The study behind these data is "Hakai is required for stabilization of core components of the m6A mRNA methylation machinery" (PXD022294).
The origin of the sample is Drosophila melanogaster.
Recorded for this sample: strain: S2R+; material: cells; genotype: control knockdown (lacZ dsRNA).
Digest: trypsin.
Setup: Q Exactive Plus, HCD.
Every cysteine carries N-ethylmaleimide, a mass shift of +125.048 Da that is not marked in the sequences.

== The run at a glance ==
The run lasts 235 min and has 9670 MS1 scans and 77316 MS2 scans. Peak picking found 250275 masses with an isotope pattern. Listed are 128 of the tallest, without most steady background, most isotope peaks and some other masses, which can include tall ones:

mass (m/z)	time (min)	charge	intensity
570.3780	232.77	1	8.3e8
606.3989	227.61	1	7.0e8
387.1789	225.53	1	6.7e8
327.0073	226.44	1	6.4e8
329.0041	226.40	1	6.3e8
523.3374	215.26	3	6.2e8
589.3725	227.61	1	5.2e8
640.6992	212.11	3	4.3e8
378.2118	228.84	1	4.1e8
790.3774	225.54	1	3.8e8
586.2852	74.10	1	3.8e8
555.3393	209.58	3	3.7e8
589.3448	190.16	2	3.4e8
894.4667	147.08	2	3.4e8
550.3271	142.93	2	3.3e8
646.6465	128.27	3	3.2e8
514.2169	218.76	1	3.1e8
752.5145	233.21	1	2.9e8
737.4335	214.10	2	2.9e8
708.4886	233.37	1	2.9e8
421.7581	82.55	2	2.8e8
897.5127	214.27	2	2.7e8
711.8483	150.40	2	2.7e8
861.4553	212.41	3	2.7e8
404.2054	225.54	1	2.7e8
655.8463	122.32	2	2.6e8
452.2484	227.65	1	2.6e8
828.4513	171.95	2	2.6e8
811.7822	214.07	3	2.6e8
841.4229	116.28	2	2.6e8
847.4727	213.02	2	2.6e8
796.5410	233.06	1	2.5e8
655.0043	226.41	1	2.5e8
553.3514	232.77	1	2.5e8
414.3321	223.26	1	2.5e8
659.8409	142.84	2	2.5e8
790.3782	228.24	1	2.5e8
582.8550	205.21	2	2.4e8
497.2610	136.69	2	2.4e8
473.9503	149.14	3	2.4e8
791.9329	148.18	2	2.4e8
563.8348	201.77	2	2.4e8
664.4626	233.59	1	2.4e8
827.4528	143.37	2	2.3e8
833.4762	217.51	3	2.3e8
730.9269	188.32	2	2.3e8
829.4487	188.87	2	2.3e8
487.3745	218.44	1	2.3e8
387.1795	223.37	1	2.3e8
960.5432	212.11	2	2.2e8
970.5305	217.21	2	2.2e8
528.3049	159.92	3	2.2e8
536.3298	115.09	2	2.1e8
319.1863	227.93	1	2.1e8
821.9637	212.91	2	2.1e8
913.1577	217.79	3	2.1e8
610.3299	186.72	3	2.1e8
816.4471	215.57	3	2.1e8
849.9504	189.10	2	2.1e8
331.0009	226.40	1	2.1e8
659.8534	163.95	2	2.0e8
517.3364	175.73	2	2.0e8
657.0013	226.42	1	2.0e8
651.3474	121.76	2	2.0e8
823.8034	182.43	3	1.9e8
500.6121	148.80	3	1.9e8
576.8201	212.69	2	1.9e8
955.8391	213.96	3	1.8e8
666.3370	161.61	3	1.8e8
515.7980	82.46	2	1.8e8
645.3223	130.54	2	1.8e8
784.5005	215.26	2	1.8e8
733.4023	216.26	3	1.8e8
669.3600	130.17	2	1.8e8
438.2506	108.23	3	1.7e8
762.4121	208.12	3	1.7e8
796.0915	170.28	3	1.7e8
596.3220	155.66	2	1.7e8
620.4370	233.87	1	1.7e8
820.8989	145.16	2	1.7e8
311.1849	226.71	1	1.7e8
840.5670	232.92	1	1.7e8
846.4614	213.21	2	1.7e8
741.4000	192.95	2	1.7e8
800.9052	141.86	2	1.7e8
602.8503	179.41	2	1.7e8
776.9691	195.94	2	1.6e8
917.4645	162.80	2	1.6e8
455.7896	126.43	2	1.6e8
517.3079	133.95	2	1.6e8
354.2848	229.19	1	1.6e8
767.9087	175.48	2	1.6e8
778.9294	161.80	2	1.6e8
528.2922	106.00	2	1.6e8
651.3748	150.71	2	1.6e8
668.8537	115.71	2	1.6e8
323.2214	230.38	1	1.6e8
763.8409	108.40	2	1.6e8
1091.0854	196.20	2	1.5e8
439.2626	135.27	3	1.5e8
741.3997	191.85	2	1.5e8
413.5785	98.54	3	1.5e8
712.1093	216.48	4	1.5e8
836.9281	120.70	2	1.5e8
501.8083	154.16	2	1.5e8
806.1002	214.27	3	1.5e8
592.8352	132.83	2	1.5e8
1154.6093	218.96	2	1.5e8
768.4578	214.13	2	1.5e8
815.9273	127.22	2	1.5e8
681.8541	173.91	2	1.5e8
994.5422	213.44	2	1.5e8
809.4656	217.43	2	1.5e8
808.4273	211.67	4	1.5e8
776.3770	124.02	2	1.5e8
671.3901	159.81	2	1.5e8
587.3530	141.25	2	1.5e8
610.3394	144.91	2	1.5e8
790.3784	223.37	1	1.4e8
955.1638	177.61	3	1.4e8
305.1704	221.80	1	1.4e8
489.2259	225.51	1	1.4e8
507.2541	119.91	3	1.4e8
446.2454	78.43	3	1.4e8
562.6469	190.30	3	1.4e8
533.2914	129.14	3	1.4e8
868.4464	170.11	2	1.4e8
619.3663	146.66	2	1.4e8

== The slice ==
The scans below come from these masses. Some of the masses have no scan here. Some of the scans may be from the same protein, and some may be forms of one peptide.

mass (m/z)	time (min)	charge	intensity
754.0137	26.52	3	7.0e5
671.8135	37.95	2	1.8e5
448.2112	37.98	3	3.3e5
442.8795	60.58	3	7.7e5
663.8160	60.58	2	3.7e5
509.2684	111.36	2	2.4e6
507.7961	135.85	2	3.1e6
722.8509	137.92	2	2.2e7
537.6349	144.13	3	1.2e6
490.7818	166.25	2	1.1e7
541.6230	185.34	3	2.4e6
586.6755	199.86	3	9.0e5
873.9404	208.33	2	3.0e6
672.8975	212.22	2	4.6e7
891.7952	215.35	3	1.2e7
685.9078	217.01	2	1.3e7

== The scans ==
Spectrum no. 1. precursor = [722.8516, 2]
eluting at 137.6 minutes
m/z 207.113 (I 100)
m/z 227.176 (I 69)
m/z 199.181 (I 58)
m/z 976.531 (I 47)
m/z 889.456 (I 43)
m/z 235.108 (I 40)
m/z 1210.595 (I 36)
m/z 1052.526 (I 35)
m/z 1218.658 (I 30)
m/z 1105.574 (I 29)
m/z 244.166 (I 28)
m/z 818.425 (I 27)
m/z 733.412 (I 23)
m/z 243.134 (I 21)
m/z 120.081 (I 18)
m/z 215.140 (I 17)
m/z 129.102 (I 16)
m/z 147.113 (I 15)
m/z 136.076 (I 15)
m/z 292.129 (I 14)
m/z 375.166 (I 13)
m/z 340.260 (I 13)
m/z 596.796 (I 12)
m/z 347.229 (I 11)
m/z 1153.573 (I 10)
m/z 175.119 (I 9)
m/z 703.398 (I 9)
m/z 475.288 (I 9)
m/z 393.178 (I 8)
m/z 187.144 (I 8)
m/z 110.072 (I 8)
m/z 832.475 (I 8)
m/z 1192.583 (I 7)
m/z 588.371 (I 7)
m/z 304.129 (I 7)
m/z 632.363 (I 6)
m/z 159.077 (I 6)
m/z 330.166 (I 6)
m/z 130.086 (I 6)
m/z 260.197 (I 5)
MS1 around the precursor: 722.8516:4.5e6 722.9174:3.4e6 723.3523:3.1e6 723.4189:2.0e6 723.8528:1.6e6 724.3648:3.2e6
Sequence: SFGTYADDLQSIK, probability 0.99
Interpreted peaks:
m/z 207.113 (I 100) a2+
m/z 227.176 (I 69) n/a
m/z 199.181 (I 58) n/a
m/z 976.531 (I 47) n/a
m/z 889.456 (I 43) y8+
m/z 235.108 (I 40) b2+
m/z 1210.595 (I 36) y11+
m/z 1052.526 (I 35) y9+
m/z 1218.658 (I 30) n/a
m/z 1105.574 (I 29) n/a
m/z 244.166 (I 28) n/a
m/z 818.425 (I 27) y7+
m/z 733.412 (I 23) n/a
m/z 243.134 (I 21) n/a
m/z 120.081 (I 18) imm. F
m/z 215.140 (I 17) n/a
m/z 129.102 (I 16) y1-H2O+
m/z 147.113 (I 15) y1+
m/z 136.076 (I 15) imm. Y
m/z 292.129 (I 14) b3+
m/z 375.166 (I 13) b4-H2O+
m/z 340.260 (I 13) n/a
m/z 596.796 (I 12) y11-H2O++
m/z 347.229 (I 11) y3+
m/z 1153.573 (I 10) y10+
m/z 175.119 (I 9) n/a
m/z 703.398 (I 9) y6+
m/z 475.288 (I 9) y4+
m/z 393.178 (I 8) b4+
m/z 187.144 (I 8) n/a
m/z 110.072 (I 8) n/a
m/z 832.475 (I 8) n/a
m/z 1192.583 (I 7) y11-H2O+
m/z 588.371 (I 7) y5+
m/z 304.129 (I 7) n/a
m/z 632.363 (I 6) n/a
m/z 159.077 (I 6) int GT
m/z 330.166 (I 6) n/a
m/z 130.086 (I 6) y1-NH3+
m/z 260.197 (I 5) y2+
Another precursor seems to contribute: LLLESGVTSTSLPK [z=2] - b2+ 227.176, y2+ 244.166, b3+ 340.260, y6+ 632.363, y7+ 733.412, y8+ 832.475, y10+ 976.531, y11+ 1105.574, y12+ 1218.658

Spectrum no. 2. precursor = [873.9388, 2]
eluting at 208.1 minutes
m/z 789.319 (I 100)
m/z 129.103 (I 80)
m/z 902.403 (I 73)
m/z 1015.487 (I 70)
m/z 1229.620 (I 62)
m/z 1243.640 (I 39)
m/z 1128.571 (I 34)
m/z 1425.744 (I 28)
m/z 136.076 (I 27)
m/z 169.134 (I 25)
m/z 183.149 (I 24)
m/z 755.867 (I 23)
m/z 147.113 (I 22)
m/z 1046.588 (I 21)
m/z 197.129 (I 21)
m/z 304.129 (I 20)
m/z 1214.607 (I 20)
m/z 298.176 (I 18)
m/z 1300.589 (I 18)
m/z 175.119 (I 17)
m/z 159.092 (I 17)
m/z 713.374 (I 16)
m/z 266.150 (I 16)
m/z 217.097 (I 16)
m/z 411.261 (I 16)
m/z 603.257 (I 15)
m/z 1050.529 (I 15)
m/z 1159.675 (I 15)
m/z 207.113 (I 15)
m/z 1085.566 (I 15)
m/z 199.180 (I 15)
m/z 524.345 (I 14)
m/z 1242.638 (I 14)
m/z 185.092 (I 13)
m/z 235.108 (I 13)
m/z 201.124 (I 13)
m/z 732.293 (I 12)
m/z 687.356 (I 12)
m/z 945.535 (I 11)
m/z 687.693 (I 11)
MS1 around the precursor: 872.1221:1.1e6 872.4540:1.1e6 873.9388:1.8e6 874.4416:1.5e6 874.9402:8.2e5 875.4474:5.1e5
Sequence: FSSPVTLILGENGCGK, probability 0.99
Interpreted peaks:
m/z 789.319 (I 100) y7+
m/z 129.103 (I 80) y1-H2O+
m/z 902.403 (I 73) y8+
m/z 1015.487 (I 70) y9+
m/z 1229.620 (I 62) y11+
m/z 1243.640 (I 39) n/a
m/z 1128.571 (I 34) y10+
m/z 1425.744 (I 28) y13+
m/z 136.076 (I 27) n/a
m/z 169.134 (I 25) int PV-CO
m/z 183.149 (I 24) n/a
m/z 755.867 (I 23) n/a
m/z 147.113 (I 22) y1+
m/z 1046.588 (I 21) n/a
m/z 197.129 (I 21) int PV
m/z 304.129 (I 20) b3-H2O+
m/z 1214.607 (I 20) n/a
m/z 298.176 (I 18) int PVT
m/z 1300.589 (I 18) n/a
m/z 175.119 (I 17) n/a
m/z 159.092 (I 17) n/a
m/z 713.374 (I 16) y13++
m/z 266.150 (I 16) n/a
m/z 217.097 (I 16) b2-H2O+
m/z 411.261 (I 16) int PVTL
m/z 603.257 (I 15) y5+
m/z 1050.529 (I 15) n/a
m/z 1159.675 (I 15) n/a
m/z 207.113 (I 15) a2+
m/z 1085.566 (I 15) n/a
m/z 199.180 (I 15) n/a
m/z 524.345 (I 14) int PVTLI
m/z 1242.638 (I 14) n/a
m/z 185.092 (I 13) int SP
m/z 235.108 (I 13) b2+
m/z 201.124 (I 13) int VT
m/z 732.293 (I 12) y6+
m/z 687.356 (I 12) n/a
m/z 945.535 (I 11) n/a
m/z 687.693 (I 11) n/a

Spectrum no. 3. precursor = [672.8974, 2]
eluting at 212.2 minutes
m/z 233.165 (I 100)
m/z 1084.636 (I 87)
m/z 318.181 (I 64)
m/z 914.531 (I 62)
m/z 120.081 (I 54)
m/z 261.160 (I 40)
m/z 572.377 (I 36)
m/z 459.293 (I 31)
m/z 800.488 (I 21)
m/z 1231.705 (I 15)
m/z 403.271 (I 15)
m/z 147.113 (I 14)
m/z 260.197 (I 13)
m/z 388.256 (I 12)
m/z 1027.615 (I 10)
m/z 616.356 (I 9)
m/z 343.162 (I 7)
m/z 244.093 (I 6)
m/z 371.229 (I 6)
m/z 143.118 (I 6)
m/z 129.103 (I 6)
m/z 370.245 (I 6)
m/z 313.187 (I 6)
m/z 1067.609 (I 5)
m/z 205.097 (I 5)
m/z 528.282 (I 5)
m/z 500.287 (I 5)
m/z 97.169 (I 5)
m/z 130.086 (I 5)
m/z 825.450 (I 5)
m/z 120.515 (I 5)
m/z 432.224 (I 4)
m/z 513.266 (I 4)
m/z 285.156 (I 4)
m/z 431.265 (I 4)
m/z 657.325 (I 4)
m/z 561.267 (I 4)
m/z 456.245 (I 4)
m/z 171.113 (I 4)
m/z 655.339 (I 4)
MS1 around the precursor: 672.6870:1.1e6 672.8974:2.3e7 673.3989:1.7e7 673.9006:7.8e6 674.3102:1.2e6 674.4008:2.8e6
Sequence: IFGLNEVLAQIK, probability 0.99
Interpreted peaks:
m/z 233.165 (I 100) a2+
m/z 1084.636 (I 87) y10+
m/z 318.181 (I 64) b3+
m/z 914.531 (I 62) y8+
m/z 120.081 (I 54) imm. F
m/z 261.160 (I 40) b2+
m/z 572.377 (I 36) y5+
m/z 459.293 (I 31) y4+
m/z 800.488 (I 21) y7+
m/z 1231.705 (I 15) y11+
m/z 403.271 (I 15) a4+
m/z 147.113 (I 14) y1+
m/z 260.197 (I 13) y2+
m/z 388.256 (I 12) y3+
m/z 1027.615 (I 10) y9+
m/z 616.356 (I 9) y11++
m/z 343.162 (I 7) int NEV
m/z 244.093 (I 6) int NE
m/z 371.229 (I 6) y3-NH3+
m/z 143.118 (I 6) int GL-CO
m/z 129.103 (I 6) y1-H2O+
m/z 370.245 (I 6) y3-H2O+
m/z 313.187 (I 6) int LAQ
m/z 1067.609 (I 5) n/a
m/z 205.097 (I 5) int FG
m/z 528.282 (I 5) b5-NH3+
m/z 500.287 (I 5) n/a
m/z 97.169 (I 5) n/a
m/z 130.086 (I 5) y1-NH3+
m/z 825.450 (I 5) n/a
m/z 120.515 (I 5) n/a
m/z 432.224 (I 4) int FGLN
m/z 513.266 (I 4) n/a
m/z 285.156 (I 4) int GLN
m/z 431.265 (I 4) b4+
m/z 657.325 (I 4) b6-NH3+
m/z 561.267 (I 4) n/a
m/z 456.245 (I 4) int LNEV
m/z 171.113 (I 4) int GL
m/z 655.339 (I 4) n/a

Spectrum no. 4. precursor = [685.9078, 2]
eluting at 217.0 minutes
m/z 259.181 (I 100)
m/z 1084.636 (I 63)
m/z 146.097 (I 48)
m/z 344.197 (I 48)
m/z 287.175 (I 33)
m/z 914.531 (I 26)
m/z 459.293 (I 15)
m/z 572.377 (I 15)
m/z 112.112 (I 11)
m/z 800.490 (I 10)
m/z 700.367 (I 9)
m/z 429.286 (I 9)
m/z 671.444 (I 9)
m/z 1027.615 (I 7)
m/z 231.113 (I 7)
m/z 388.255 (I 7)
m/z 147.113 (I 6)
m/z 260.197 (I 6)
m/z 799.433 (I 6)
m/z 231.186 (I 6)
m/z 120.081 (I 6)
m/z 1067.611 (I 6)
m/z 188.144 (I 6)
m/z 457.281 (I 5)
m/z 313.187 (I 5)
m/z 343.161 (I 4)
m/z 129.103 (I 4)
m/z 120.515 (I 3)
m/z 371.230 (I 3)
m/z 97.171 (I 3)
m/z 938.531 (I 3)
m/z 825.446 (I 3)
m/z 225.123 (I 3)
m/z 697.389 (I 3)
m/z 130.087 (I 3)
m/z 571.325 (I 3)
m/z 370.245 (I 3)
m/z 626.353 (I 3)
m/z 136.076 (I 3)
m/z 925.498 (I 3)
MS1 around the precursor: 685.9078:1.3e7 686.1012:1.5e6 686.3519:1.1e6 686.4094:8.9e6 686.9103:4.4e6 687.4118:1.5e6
Against scan 3, this peptide measures about 26.02 Da heavier. Recurring here: scan 3's y2+, y3+, y4+, y5+, y7+, y8+, y9+ and y10+. Shifted by that mass: that scan's b2+ to 287.175, b3+ to 344.197, b4+ to 457.281.
Sequence: (+26.02)-IFGLNEVLAQIK, probability 0.85; anything else, probability 0.15
Interpreted peaks:
m/z 259.181 (I 100) a2+
m/z 1084.636 (I 63) y10+
m/z 146.097 (I 48) n/a
m/z 344.197 (I 48) b3+
m/z 287.175 (I 33) b2+
m/z 914.531 (I 26) y8+
m/z 459.293 (I 15) y4+
m/z 572.377 (I 15) y5+
m/z 112.112 (I 11) a1+
m/z 800.490 (I 10) y7+
m/z 700.367 (I 9) b6+
m/z 429.286 (I 9) a4+
m/z 671.444 (I 9) y6+
m/z 1027.615 (I 7) y9+
m/z 231.113 (I 7) n/a
m/z 388.255 (I 7) y3+
m/z 147.113 (I 6) y1+
m/z 260.197 (I 6) y2+
m/z 799.433 (I 6) b7+
m/z 231.186 (I 6) n/a
m/z 120.081 (I 6) imm. F
m/z 1067.611 (I 6) y10-NH3+
m/z 188.144 (I 6) n/a
m/z 457.281 (I 5) b4+
m/z 313.187 (I 5) int LAQ
m/z 343.161 (I 4) int NEV
m/z 129.103 (I 4) y1-H2O+
m/z 120.515 (I 3) n/a
m/z 371.230 (I 3) y3-NH3+
m/z 97.171 (I 3) n/a
m/z 938.531 (I 3) n/a
m/z 825.446 (I 3) n/a
m/z 225.123 (I 3) n/a
m/z 697.389 (I 3) n/a
m/z 130.087 (I 3) y1-NH3+
m/z 571.325 (I 3) b5+
m/z 370.245 (I 3) y3-H2O+
m/z 626.353 (I 3) n/a
m/z 136.076 (I 3) n/a
m/z 925.498 (I 3) n/a

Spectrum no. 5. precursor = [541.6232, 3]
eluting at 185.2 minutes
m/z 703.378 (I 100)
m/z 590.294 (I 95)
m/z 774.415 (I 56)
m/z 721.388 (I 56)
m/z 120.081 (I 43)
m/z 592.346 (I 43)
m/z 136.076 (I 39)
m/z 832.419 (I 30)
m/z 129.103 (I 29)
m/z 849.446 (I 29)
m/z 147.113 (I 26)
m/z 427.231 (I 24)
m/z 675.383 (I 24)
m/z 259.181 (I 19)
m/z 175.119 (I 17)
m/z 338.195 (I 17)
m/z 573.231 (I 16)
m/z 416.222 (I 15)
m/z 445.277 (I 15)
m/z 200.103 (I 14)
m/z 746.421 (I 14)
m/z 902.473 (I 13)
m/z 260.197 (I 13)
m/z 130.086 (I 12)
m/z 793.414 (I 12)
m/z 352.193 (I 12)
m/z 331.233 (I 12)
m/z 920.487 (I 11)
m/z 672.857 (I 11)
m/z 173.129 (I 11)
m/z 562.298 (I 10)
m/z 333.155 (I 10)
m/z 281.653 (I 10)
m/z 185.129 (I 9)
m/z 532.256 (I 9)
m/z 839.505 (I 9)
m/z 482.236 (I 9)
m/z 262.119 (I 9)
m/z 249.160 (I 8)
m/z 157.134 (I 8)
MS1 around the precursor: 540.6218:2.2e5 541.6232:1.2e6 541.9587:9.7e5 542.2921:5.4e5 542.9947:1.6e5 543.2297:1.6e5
Sequence: GGVSHPWKALCSKK, probability 0.60; anything else, probability 0.40
Interpreted peaks:
m/z 703.378 (I 100) y5+
m/z 590.294 (I 95) y4+
m/z 774.415 (I 56) y6+
m/z 721.388 (I 56) n/a
m/z 120.081 (I 43) n/a
m/z 592.346 (I 43) n/a
m/z 136.076 (I 39) n/a
m/z 832.419 (I 30) b8-NH3+
m/z 129.103 (I 29) y1-H2O+
m/z 849.446 (I 29) b8+
m/z 147.113 (I 26) y1+
m/z 427.231 (I 24) n/a
m/z 675.383 (I 24) n/a
m/z 259.181 (I 19) n/a
m/z 175.119 (I 17) n/a
m/z 338.195 (I 17) n/a
m/z 573.231 (I 16) n/a
m/z 416.222 (I 15) b8-H2O++
m/z 445.277 (I 15) n/a
m/z 200.103 (I 14) n/a
m/z 746.421 (I 14) n/a
m/z 902.473 (I 13) b9-H2O+
m/z 260.197 (I 13) n/a
m/z 130.086 (I 12) y1-NH3+
m/z 793.414 (I 12) n/a
m/z 352.193 (I 12) y5++
m/z 331.233 (I 12) n/a
m/z 920.487 (I 11) n/a
m/z 672.857 (I 11) n/a
m/z 173.129 (I 11) n/a
m/z 562.298 (I 10) n/a
m/z 333.155 (I 10) n/a
m/z 281.653 (I 10) n/a
m/z 185.129 (I 9) int AL
m/z 532.256 (I 9) n/a
m/z 839.505 (I 9) n/a
m/z 482.236 (I 9) n/a
m/z 262.119 (I 9) n/a
m/z 249.160 (I 8) n/a
m/z 157.134 (I 8) int AL-CO

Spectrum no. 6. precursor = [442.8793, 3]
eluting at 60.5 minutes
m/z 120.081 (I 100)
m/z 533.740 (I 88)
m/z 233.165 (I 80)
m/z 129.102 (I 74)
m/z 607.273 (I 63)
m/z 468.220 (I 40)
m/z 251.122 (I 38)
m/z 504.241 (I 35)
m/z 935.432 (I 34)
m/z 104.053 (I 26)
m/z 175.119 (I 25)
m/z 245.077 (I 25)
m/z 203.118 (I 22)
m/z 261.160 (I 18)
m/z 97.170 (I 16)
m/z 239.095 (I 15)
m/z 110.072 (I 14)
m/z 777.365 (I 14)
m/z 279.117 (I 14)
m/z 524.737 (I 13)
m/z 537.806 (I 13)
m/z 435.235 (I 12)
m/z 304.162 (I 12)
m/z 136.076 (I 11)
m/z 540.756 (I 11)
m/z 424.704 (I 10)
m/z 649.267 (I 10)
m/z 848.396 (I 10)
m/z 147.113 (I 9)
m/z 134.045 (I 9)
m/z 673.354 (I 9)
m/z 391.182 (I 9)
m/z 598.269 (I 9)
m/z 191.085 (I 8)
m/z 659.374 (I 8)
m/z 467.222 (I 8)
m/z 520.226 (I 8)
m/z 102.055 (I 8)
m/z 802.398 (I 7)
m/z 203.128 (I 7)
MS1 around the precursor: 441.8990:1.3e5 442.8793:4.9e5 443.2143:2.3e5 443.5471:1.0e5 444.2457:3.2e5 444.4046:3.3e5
Sequence: LFMSAKEEKED, probability 0.99
Interpreted peaks:
m/z 120.081 (I 100) imm. F
m/z 533.740 (I 88) y9++
m/z 233.165 (I 80) a2+
m/z 129.102 (I 74) n/a
m/z 607.273 (I 63) y10++
m/z 468.220 (I 40) y8++
m/z 251.122 (I 38) int FM-CO
m/z 504.241 (I 35) n/a
m/z 935.432 (I 34) y8+
m/z 104.053 (I 26) imm. M
m/z 175.119 (I 25) n/a
m/z 245.077 (I 25) y2-H2O+
m/z 203.118 (I 22) n/a
m/z 261.160 (I 18) b2+
m/z 97.170 (I 16) n/a
m/z 239.095 (I 15) n/a
m/z 110.072 (I 14) n/a
m/z 777.365 (I 14) y6+
m/z 279.117 (I 14) int FM
m/z 524.737 (I 13) y9-H2O++
m/z 537.806 (I 13) n/a
m/z 435.235 (I 12) n/a
m/z 304.162 (I 12) n/a
m/z 136.076 (I 11) n/a
m/z 540.756 (I 11) n/a
m/z 424.704 (I 10) y7++
m/z 649.267 (I 10) y5+
m/z 848.396 (I 10) y7+
m/z 147.113 (I 9) n/a
m/z 134.045 (I 9) y1+
m/z 673.354 (I 9) n/a
m/z 391.182 (I 9) y3+
m/z 598.269 (I 9) y10-H2O++
m/z 191.085 (I 8) n/a
m/z 659.374 (I 8) n/a
m/z 467.222 (I 8) n/a
m/z 520.226 (I 8) y4+
m/z 102.055 (I 8) imm. E
m/z 802.398 (I 7) n/a
m/z 203.128 (I 7) n/a

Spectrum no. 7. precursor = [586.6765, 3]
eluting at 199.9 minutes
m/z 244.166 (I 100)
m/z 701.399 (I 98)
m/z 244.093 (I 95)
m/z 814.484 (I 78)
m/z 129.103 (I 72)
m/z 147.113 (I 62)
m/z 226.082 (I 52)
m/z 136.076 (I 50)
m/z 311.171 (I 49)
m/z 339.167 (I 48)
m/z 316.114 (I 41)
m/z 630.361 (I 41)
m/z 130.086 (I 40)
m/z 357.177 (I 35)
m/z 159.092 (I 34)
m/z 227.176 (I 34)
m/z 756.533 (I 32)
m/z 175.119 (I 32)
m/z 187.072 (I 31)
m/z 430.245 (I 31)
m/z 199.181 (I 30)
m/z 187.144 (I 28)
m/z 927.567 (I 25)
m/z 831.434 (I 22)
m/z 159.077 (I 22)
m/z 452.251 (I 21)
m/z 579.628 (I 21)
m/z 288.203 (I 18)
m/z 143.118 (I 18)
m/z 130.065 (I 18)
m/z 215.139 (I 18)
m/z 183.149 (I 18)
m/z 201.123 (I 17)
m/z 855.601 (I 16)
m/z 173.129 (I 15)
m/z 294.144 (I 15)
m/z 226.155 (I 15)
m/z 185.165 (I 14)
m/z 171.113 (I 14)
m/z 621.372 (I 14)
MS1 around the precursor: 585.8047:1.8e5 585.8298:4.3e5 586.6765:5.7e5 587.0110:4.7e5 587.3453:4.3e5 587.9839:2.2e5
Sequence: not identified
Seems to contain ions of: ENILASLWPK [z=2] - y1+ 147.113, b2+ 244.093, y2+ 244.166, b3+ 357.177, y3+ 430.245, y5+ 630.361, y6+ 701.399, y7+ 814.484, y8+ 927.567

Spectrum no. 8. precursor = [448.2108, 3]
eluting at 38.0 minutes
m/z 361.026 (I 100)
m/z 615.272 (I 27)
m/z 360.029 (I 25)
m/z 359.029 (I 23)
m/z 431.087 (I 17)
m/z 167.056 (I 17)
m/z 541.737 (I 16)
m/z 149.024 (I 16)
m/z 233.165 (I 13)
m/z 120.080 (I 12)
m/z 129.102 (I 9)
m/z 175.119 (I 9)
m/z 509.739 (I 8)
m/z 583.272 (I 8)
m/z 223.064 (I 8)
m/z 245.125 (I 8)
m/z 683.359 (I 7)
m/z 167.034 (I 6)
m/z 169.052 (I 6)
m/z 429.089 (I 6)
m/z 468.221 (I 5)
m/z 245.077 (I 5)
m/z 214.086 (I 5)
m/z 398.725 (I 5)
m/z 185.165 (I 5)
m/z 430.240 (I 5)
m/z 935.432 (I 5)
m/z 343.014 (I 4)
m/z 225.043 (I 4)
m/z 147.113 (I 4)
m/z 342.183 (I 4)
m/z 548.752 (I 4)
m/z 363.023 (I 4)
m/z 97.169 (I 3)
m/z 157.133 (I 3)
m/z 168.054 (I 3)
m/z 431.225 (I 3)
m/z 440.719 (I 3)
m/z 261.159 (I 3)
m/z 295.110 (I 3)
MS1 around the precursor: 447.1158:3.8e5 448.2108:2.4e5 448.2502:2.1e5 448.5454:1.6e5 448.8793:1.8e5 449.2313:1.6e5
Compared with scan 6, this peptide measures about 15.99 Da heavier. The peaks in common include scan 6's b2+, y8+ and y8++. Moved by the same mass, divided by the ion's charge: scan 6's y9++ to 541.737, y10++ to 615.272.
Sequence: LFM(+15.99)SAKEEKED, probability 0.90
Interpreted peaks:
m/z 361.026 (I 100) n/a
m/z 615.272 (I 27) y10++
m/z 360.029 (I 25) n/a
m/z 359.029 (I 23) n/a
m/z 431.087 (I 17) n/a
m/z 167.056 (I 17) n/a
m/z 541.737 (I 16) y9++
m/z 149.024 (I 16) n/a
m/z 233.165 (I 13) a2+
m/z 120.080 (I 12) imm. F
m/z 129.102 (I 9) n/a
m/z 175.119 (I 9) n/a
m/z 509.739 (I 8) y9-CH4SO++
m/z 583.272 (I 8) y10-CH4SO++
m/z 223.064 (I 8) n/a
m/z 245.125 (I 8) n/a
m/z 683.359 (I 7) n/a
m/z 167.034 (I 6) n/a
m/z 169.052 (I 6) n/a
m/z 429.089 (I 6) n/a
m/z 468.221 (I 5) y8++
m/z 245.077 (I 5) y2-H2O+
m/z 214.086 (I 5) n/a
m/z 398.725 (I 5) n/a
m/z 185.165 (I 5) n/a
m/z 430.240 (I 5) n/a
m/z 935.432 (I 5) y8+
m/z 343.014 (I 4) n/a
m/z 225.043 (I 4) n/a
m/z 147.113 (I 4) n/a
m/z 342.183 (I 4) n/a
m/z 548.752 (I 4) n/a
m/z 363.023 (I 4) n/a
m/z 97.169 (I 3) n/a
m/z 157.133 (I 3) n/a
m/z 168.054 (I 3) n/a
m/z 431.225 (I 3) n/a
m/z 440.719 (I 3) n/a
m/z 261.159 (I 3) b2+
m/z 295.110 (I 3) n/a

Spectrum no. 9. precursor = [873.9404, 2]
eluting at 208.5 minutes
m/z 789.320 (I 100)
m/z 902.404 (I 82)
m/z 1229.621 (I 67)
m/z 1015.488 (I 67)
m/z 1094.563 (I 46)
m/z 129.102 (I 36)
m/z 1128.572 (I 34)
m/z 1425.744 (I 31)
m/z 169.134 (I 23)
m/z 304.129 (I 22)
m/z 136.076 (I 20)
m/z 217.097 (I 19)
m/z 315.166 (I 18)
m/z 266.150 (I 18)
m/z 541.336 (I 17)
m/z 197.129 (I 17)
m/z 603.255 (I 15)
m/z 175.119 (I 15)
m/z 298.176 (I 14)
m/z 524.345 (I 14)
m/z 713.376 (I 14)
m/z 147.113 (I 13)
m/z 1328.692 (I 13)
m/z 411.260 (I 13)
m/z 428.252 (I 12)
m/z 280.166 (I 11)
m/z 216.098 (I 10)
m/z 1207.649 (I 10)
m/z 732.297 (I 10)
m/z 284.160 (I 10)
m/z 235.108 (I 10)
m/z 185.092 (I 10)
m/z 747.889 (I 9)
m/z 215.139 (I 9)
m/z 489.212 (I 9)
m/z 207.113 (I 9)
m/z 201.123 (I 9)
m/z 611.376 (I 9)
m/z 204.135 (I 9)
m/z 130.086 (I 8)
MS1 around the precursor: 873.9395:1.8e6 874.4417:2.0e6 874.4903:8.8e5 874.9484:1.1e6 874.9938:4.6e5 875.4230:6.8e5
The same precursor as scan 2 and at about the same time. The peaks in common include scan 2's y6+, y7+, y8+, y9+, y10+, y11+, y13+ and y13++.
Sequence: FSSPVTLILGENGCGK, probability 0.99
Interpreted peaks:
m/z 789.320 (I 100) y7+
m/z 902.404 (I 82) y8+
m/z 1229.621 (I 67) y11+
m/z 1015.488 (I 67) y9+
m/z 1094.563 (I 46) n/a
m/z 129.102 (I 36) y1-H2O+
m/z 1128.572 (I 34) y10+
m/z 1425.744 (I 31) y13+
m/z 169.134 (I 23) int PV-CO
m/z 304.129 (I 22) b3-H2O+
m/z 136.076 (I 20) n/a
m/z 217.097 (I 19) b2-H2O+
m/z 315.166 (I 18) n/a
m/z 266.150 (I 18) int SPV-H2O
m/z 541.336 (I 17) n/a
m/z 197.129 (I 17) int PV
m/z 603.255 (I 15) y5+
m/z 175.119 (I 15) n/a
m/z 298.176 (I 14) int PVT
m/z 524.345 (I 14) int PVTLI
m/z 713.376 (I 14) y13++
m/z 147.113 (I 13) y1+
m/z 1328.692 (I 13) y12+
m/z 411.260 (I 13) int PVTL
m/z 428.252 (I 12) n/a
m/z 280.166 (I 11) int PVT-H2O
m/z 216.098 (I 10) n/a
m/z 1207.649 (I 10) n/a
m/z 732.297 (I 10) y6+
m/z 284.160 (I 10) int SPV
m/z 235.108 (I 10) b2+
m/z 185.092 (I 10) int SP
m/z 747.889 (I 9) y14-H2O++
m/z 215.139 (I 9) int TL
m/z 489.212 (I 9) y4+
m/z 207.113 (I 9) a2+
m/z 201.123 (I 9) int VT
m/z 611.376 (I 9) n/a
m/z 204.135 (I 9) y2+
m/z 130.086 (I 8) y1-NH3+

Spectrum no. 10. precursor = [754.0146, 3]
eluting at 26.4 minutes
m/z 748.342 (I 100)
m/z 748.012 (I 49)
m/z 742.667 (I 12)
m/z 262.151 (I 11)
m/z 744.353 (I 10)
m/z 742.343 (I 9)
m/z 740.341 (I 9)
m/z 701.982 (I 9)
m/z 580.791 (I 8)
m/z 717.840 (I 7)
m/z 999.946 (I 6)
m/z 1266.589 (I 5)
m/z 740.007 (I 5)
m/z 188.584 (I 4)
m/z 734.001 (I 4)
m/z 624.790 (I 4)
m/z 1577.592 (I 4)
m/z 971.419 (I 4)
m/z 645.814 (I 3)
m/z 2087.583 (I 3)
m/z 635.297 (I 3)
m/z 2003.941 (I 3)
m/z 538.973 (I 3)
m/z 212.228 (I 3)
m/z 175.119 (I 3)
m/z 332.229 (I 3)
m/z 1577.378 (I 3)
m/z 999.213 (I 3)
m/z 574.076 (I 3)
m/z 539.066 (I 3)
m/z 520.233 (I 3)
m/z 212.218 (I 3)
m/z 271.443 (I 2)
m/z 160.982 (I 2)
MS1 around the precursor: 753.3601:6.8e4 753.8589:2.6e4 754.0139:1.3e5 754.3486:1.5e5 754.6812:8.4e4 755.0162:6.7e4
Sequence: unassigned

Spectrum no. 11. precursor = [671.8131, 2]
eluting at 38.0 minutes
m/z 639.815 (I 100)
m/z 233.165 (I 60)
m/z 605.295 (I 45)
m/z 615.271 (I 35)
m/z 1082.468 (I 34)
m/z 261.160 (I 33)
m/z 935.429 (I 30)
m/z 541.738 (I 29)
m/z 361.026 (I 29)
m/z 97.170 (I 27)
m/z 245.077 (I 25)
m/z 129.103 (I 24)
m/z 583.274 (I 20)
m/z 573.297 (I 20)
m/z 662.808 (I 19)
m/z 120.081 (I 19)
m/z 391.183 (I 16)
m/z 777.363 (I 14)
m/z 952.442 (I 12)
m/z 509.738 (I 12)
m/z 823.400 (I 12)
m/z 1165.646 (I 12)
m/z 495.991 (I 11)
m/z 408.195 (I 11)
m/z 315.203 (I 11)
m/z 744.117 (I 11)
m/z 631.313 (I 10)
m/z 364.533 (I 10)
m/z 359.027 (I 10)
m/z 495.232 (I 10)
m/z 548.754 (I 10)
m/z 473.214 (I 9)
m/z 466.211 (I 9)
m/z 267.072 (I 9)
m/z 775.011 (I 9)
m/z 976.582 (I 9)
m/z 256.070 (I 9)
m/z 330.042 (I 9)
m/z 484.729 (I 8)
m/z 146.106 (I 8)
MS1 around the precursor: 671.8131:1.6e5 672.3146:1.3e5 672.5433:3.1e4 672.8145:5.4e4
Same neutral mass as scan 8, in a different charge state and at about the same time. Shared peaks include scan 8's b2+, y8+, y9++ and y10++.
Sequence: LFM(+15.99)SAKEEKED, probability 0.99
Interpreted peaks:
m/z 639.815 (I 100) prec-CH4SO++
m/z 233.165 (I 60) a2+
m/z 605.295 (I 45) b10++
m/z 615.271 (I 35) y10++
m/z 1082.468 (I 34) y9+
m/z 261.160 (I 33) b2+
m/z 935.429 (I 30) y8+
m/z 541.738 (I 29) y9++
m/z 361.026 (I 29) n/a
m/z 97.170 (I 27) n/a
m/z 245.077 (I 25) y2-H2O+
m/z 129.103 (I 24) n/a
m/z 583.274 (I 20) y10-CH4SO++
m/z 573.297 (I 20) n/a
m/z 662.808 (I 19) prec-H2O++
m/z 120.081 (I 19) imm. F
m/z 391.183 (I 16) y3+
m/z 777.363 (I 14) y6+
m/z 952.442 (I 12) b8+
m/z 509.738 (I 12) y9-CH4SO++
m/z 823.400 (I 12) b7+
m/z 1165.646 (I 12) n/a
m/z 495.991 (I 11) n/a
m/z 408.195 (I 11) b3+
m/z 315.203 (I 11) n/a
m/z 744.117 (I 11) n/a
m/z 631.313 (I 10) n/a
m/z 364.533 (I 10) n/a
m/z 359.027 (I 10) n/a
m/z 495.232 (I 10) b4+
m/z 548.754 (I 10) n/a
m/z 473.214 (I 9) n/a
m/z 466.211 (I 9) n/a
m/z 267.072 (I 9) n/a
m/z 775.011 (I 9) n/a
m/z 976.582 (I 9) n/a
m/z 256.070 (I 9) n/a
m/z 330.042 (I 9) n/a
m/z 484.729 (I 8) n/a
m/z 146.106 (I 8) n/a

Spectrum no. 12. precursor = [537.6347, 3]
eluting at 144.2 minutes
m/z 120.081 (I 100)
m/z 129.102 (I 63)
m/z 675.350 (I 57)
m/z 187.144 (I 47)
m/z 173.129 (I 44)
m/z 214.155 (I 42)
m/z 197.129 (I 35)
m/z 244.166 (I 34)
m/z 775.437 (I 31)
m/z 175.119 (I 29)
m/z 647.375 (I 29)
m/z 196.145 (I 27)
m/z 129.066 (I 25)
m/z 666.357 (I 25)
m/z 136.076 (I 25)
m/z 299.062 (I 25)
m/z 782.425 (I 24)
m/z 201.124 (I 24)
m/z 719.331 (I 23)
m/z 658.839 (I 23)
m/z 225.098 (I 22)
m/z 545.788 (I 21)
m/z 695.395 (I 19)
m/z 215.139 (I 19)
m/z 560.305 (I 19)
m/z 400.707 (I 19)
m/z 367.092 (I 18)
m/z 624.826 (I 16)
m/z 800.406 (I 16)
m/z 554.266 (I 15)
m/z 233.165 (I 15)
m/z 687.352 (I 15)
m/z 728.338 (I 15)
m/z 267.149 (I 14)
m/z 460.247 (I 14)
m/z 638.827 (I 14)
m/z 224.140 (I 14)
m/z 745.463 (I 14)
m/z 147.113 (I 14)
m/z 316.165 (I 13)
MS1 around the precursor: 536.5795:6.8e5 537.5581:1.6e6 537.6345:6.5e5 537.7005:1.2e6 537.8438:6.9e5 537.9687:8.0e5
Sequence: TLSHVQVAGFVDLPK, probability 0.90
Interpreted peaks:
m/z 120.081 (I 100) imm. F
m/z 129.102 (I 63) y1-H2O+
m/z 675.350 (I 57) n/a
m/z 187.144 (I 47) a2+
m/z 173.129 (I 44) n/a
m/z 214.155 (I 42) n/a
m/z 197.129 (I 35) b2-H2O+
m/z 244.166 (I 34) y2+
m/z 775.437 (I 31) y7+
m/z 175.119 (I 29) n/a
m/z 647.375 (I 29) n/a
m/z 196.145 (I 27) n/a
m/z 129.066 (I 25) n/a
m/z 666.357 (I 25) b6+
m/z 136.076 (I 25) n/a
m/z 299.062 (I 25) n/a
m/z 782.425 (I 24) n/a
m/z 201.124 (I 24) n/a
m/z 719.331 (I 23) n/a
m/z 658.839 (I 23) n/a
m/z 225.098 (I 22) n/a
m/z 545.788 (I 21) n/a
m/z 695.395 (I 19) n/a
m/z 215.139 (I 19) b2+
m/z 560.305 (I 19) n/a
m/z 400.707 (I 19) n/a
m/z 367.092 (I 18) n/a
m/z 624.826 (I 16) n/a
m/z 800.406 (I 16) n/a
m/z 554.266 (I 15) n/a
m/z 233.165 (I 15) n/a
m/z 687.352 (I 15) n/a
m/z 728.338 (I 15) n/a
m/z 267.149 (I 14) n/a
m/z 460.247 (I 14) n/a
m/z 638.827 (I 14) n/a
m/z 224.140 (I 14) n/a
m/z 745.463 (I 14) n/a
m/z 147.113 (I 14) y1+
m/z 316.165 (I 13) n/a

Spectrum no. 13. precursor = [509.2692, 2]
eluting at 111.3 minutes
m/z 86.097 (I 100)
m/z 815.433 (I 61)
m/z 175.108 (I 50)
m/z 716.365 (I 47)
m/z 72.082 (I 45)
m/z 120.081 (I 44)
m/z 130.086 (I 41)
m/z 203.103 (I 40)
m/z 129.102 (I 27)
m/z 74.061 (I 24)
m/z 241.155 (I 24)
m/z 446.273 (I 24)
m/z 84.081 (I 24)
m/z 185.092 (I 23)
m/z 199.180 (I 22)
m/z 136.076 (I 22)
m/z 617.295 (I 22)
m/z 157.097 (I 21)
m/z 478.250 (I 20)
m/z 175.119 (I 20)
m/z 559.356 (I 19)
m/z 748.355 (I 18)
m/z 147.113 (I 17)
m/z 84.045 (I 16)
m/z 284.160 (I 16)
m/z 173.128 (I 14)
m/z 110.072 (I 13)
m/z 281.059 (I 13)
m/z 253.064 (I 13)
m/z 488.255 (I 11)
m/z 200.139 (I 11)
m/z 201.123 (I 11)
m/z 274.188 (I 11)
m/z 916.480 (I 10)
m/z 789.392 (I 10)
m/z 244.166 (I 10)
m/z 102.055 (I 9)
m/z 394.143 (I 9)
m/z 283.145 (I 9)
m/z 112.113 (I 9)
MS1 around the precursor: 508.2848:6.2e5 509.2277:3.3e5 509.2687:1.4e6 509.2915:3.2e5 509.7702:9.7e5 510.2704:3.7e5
Sequence: TTVVECLK, probability 0.99
Interpreted peaks:
m/z 86.097 (I 100) imm. L/I
m/z 815.433 (I 61) y6+
m/z 175.108 (I 50) a2+
m/z 716.365 (I 47) y5+
m/z 72.082 (I 45) imm. V
m/z 120.081 (I 44) n/a
m/z 130.086 (I 41) y1-NH3+
m/z 203.103 (I 40) b2+
m/z 129.102 (I 27) y1-H2O+
m/z 74.061 (I 24) a1+
m/z 241.155 (I 24) n/a
m/z 446.273 (I 24) n/a
m/z 84.081 (I 24) imm. K-NH3
m/z 185.092 (I 23) b2-H2O+
m/z 199.180 (I 22) n/a
m/z 136.076 (I 22) n/a
m/z 617.295 (I 22) y4+
m/z 157.097 (I 21) n/a
m/z 478.250 (I 20) n/a
m/z 175.119 (I 20) n/a
m/z 559.356 (I 19) n/a
m/z 748.355 (I 18) n/a
m/z 147.113 (I 17) y1+
m/z 84.045 (I 16) imm. E-H2O
m/z 284.160 (I 16) b3-H2O+
m/z 173.128 (I 14) int TV-CO
m/z 110.072 (I 13) n/a
m/z 281.059 (I 13) n/a
m/z 253.064 (I 13) n/a
m/z 488.255 (I 11) y3+
m/z 200.139 (I 11) n/a
m/z 201.123 (I 11) int TV
m/z 274.188 (I 11) n/a
m/z 916.480 (I 10) y7+
m/z 789.392 (I 10) n/a
m/z 244.166 (I 10) n/a
m/z 102.055 (I 9) imm. E
m/z 394.143 (I 9) n/a
m/z 283.145 (I 9) n/a
m/z 112.113 (I 9) n/a

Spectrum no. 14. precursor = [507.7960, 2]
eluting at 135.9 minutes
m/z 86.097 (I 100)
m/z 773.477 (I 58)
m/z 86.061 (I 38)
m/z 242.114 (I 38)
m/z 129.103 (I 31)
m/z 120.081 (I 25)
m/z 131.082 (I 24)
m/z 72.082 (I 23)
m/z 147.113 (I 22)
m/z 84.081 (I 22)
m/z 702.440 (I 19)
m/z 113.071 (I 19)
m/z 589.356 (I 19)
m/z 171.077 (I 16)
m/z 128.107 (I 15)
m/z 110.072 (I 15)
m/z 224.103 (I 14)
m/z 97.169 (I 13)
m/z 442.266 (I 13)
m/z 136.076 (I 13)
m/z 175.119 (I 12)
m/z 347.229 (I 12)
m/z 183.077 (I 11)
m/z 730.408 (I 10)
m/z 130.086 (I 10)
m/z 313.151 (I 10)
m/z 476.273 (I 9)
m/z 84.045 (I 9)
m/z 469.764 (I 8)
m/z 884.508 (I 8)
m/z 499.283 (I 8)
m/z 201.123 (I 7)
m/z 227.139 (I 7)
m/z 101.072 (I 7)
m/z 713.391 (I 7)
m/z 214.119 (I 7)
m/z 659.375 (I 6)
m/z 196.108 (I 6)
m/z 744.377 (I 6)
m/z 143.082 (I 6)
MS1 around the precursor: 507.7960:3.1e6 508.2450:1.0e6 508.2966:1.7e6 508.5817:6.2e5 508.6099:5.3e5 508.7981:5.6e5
Sequence: IEIEIEIR, probability 0.15; LELELEIR, probability 0.15; anything else, probability 0.70
I/L variants: identical fragment masses.
Interpreted peaks, taking the likeliest candidate:
m/z 86.097 (I 100) imm. L/I
m/z 773.477 (I 58) n/a
m/z 86.061 (I 38) n/a
m/z 242.114 (I 38) n/a
m/z 129.103 (I 31) n/a
m/z 120.081 (I 25) n/a
m/z 131.082 (I 24) n/a
m/z 72.082 (I 23) n/a
m/z 147.113 (I 22) n/a
m/z 84.081 (I 22) n/a
m/z 702.440 (I 19) n/a
m/z 113.071 (I 19) n/a
m/z 589.356 (I 19) n/a
m/z 171.077 (I 16) n/a
m/z 128.107 (I 15) n/a
m/z 110.072 (I 15) n/a
m/z 224.103 (I 14) n/a
m/z 97.169 (I 13) n/a
m/z 442.266 (I 13) n/a
m/z 136.076 (I 13) n/a
m/z 175.119 (I 12) y1+
m/z 347.229 (I 12) n/a
m/z 183.077 (I 11) n/a
m/z 730.408 (I 10) n/a
m/z 130.086 (I 10) n/a
m/z 313.151 (I 10) n/a
m/z 476.273 (I 9) n/a
m/z 84.045 (I 9) imm. E-H2O
m/z 469.764 (I 8) n/a
m/z 884.508 (I 8) n/a
m/z 499.283 (I 8) prec-NH3++
m/z 201.123 (I 7) n/a
m/z 227.139 (I 7) n/a
m/z 101.072 (I 7) n/a
m/z 713.391 (I 7) n/a
m/z 214.119 (I 7) n/a
m/z 659.375 (I 6) y5+
m/z 196.108 (I 6) n/a
m/z 744.377 (I 6) n/a
m/z 143.082 (I 6) n/a

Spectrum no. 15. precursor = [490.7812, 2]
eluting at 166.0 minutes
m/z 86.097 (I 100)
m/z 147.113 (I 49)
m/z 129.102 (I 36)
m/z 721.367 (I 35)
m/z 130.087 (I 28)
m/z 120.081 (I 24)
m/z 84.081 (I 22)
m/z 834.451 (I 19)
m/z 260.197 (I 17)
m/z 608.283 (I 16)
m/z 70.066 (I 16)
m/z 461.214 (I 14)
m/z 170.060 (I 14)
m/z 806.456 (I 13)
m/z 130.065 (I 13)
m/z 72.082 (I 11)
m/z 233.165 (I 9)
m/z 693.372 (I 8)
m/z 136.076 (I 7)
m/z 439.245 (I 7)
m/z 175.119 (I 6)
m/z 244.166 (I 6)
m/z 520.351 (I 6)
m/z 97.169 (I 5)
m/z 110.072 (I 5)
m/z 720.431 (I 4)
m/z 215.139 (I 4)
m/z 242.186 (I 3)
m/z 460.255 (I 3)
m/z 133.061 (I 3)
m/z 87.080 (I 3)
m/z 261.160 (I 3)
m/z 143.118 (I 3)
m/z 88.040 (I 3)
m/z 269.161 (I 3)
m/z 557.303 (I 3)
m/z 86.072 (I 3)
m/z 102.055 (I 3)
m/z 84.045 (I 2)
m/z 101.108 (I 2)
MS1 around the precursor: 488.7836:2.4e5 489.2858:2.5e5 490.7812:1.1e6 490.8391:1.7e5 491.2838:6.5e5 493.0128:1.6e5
Sequence: no reliable match

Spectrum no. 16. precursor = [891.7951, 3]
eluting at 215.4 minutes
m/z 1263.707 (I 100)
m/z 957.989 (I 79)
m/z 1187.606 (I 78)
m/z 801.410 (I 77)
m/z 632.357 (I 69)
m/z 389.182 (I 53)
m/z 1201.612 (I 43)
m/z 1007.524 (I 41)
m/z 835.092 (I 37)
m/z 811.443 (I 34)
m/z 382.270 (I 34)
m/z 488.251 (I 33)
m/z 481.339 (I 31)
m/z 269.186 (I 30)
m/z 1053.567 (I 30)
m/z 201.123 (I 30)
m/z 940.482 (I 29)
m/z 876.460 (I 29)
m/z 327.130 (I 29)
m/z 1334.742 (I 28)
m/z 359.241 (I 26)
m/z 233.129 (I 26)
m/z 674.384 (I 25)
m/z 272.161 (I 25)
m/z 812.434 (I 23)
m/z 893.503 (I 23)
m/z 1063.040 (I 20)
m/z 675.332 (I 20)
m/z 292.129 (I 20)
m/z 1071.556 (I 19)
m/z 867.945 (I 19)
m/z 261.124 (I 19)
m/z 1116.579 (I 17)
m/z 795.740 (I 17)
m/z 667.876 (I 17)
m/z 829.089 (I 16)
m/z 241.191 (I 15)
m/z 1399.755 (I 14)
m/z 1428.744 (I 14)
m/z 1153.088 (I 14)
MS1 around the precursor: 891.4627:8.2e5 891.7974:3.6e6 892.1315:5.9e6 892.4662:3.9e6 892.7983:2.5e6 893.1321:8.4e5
Sequence: not identified

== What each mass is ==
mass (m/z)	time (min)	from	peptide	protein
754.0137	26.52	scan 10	unassigned	-
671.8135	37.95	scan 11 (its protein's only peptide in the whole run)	LFM(+15.99)SAKEEKED	GH08870p (Q9VB75) (rests on one peptide)
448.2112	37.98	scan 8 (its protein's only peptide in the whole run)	LFM(+15.99)SAKEEKED	GH08870p (Q9VB75) (rests on one peptide)
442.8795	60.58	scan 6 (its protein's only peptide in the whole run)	LFMSAKEEKED	GH08870p (Q9VB75) (rests on one peptide)
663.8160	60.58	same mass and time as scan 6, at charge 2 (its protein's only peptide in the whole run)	LFMSAKEEKED	GH08870p (Q9VB75) (rests on one peptide)
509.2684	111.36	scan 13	TTVVECLK	rad50
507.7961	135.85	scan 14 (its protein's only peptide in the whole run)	IEIEIEIR (only a guess)	HDC05909 (Q6IGM1), if the peptide is right (rests on one peptide)
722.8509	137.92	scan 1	SFGTYADDLQSIK	rad50
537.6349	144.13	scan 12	TLSHVQVAGFVDLPK	CtsF
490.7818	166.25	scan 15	unassigned	-
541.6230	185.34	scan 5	GGVSHPWKALCSKK (uncertain)	CtsF, if the peptide is right
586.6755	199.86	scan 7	unassigned	-
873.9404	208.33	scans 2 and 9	FSSPVTLILGENGCGK	rad50
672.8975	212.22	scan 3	IFGLNEVLAQIK	rad50
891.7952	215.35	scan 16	unassigned	-
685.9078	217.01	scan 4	(+26.02)-IFGLNEVLAQIK	rad50

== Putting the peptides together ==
- Scans 1, 2, 3, 4, 9 and 13: 4 peptides of DNA repair protein RAD50 (rad50, Q9W252). These scans cover residues 14-50 and 73-84 of its 1318 residues.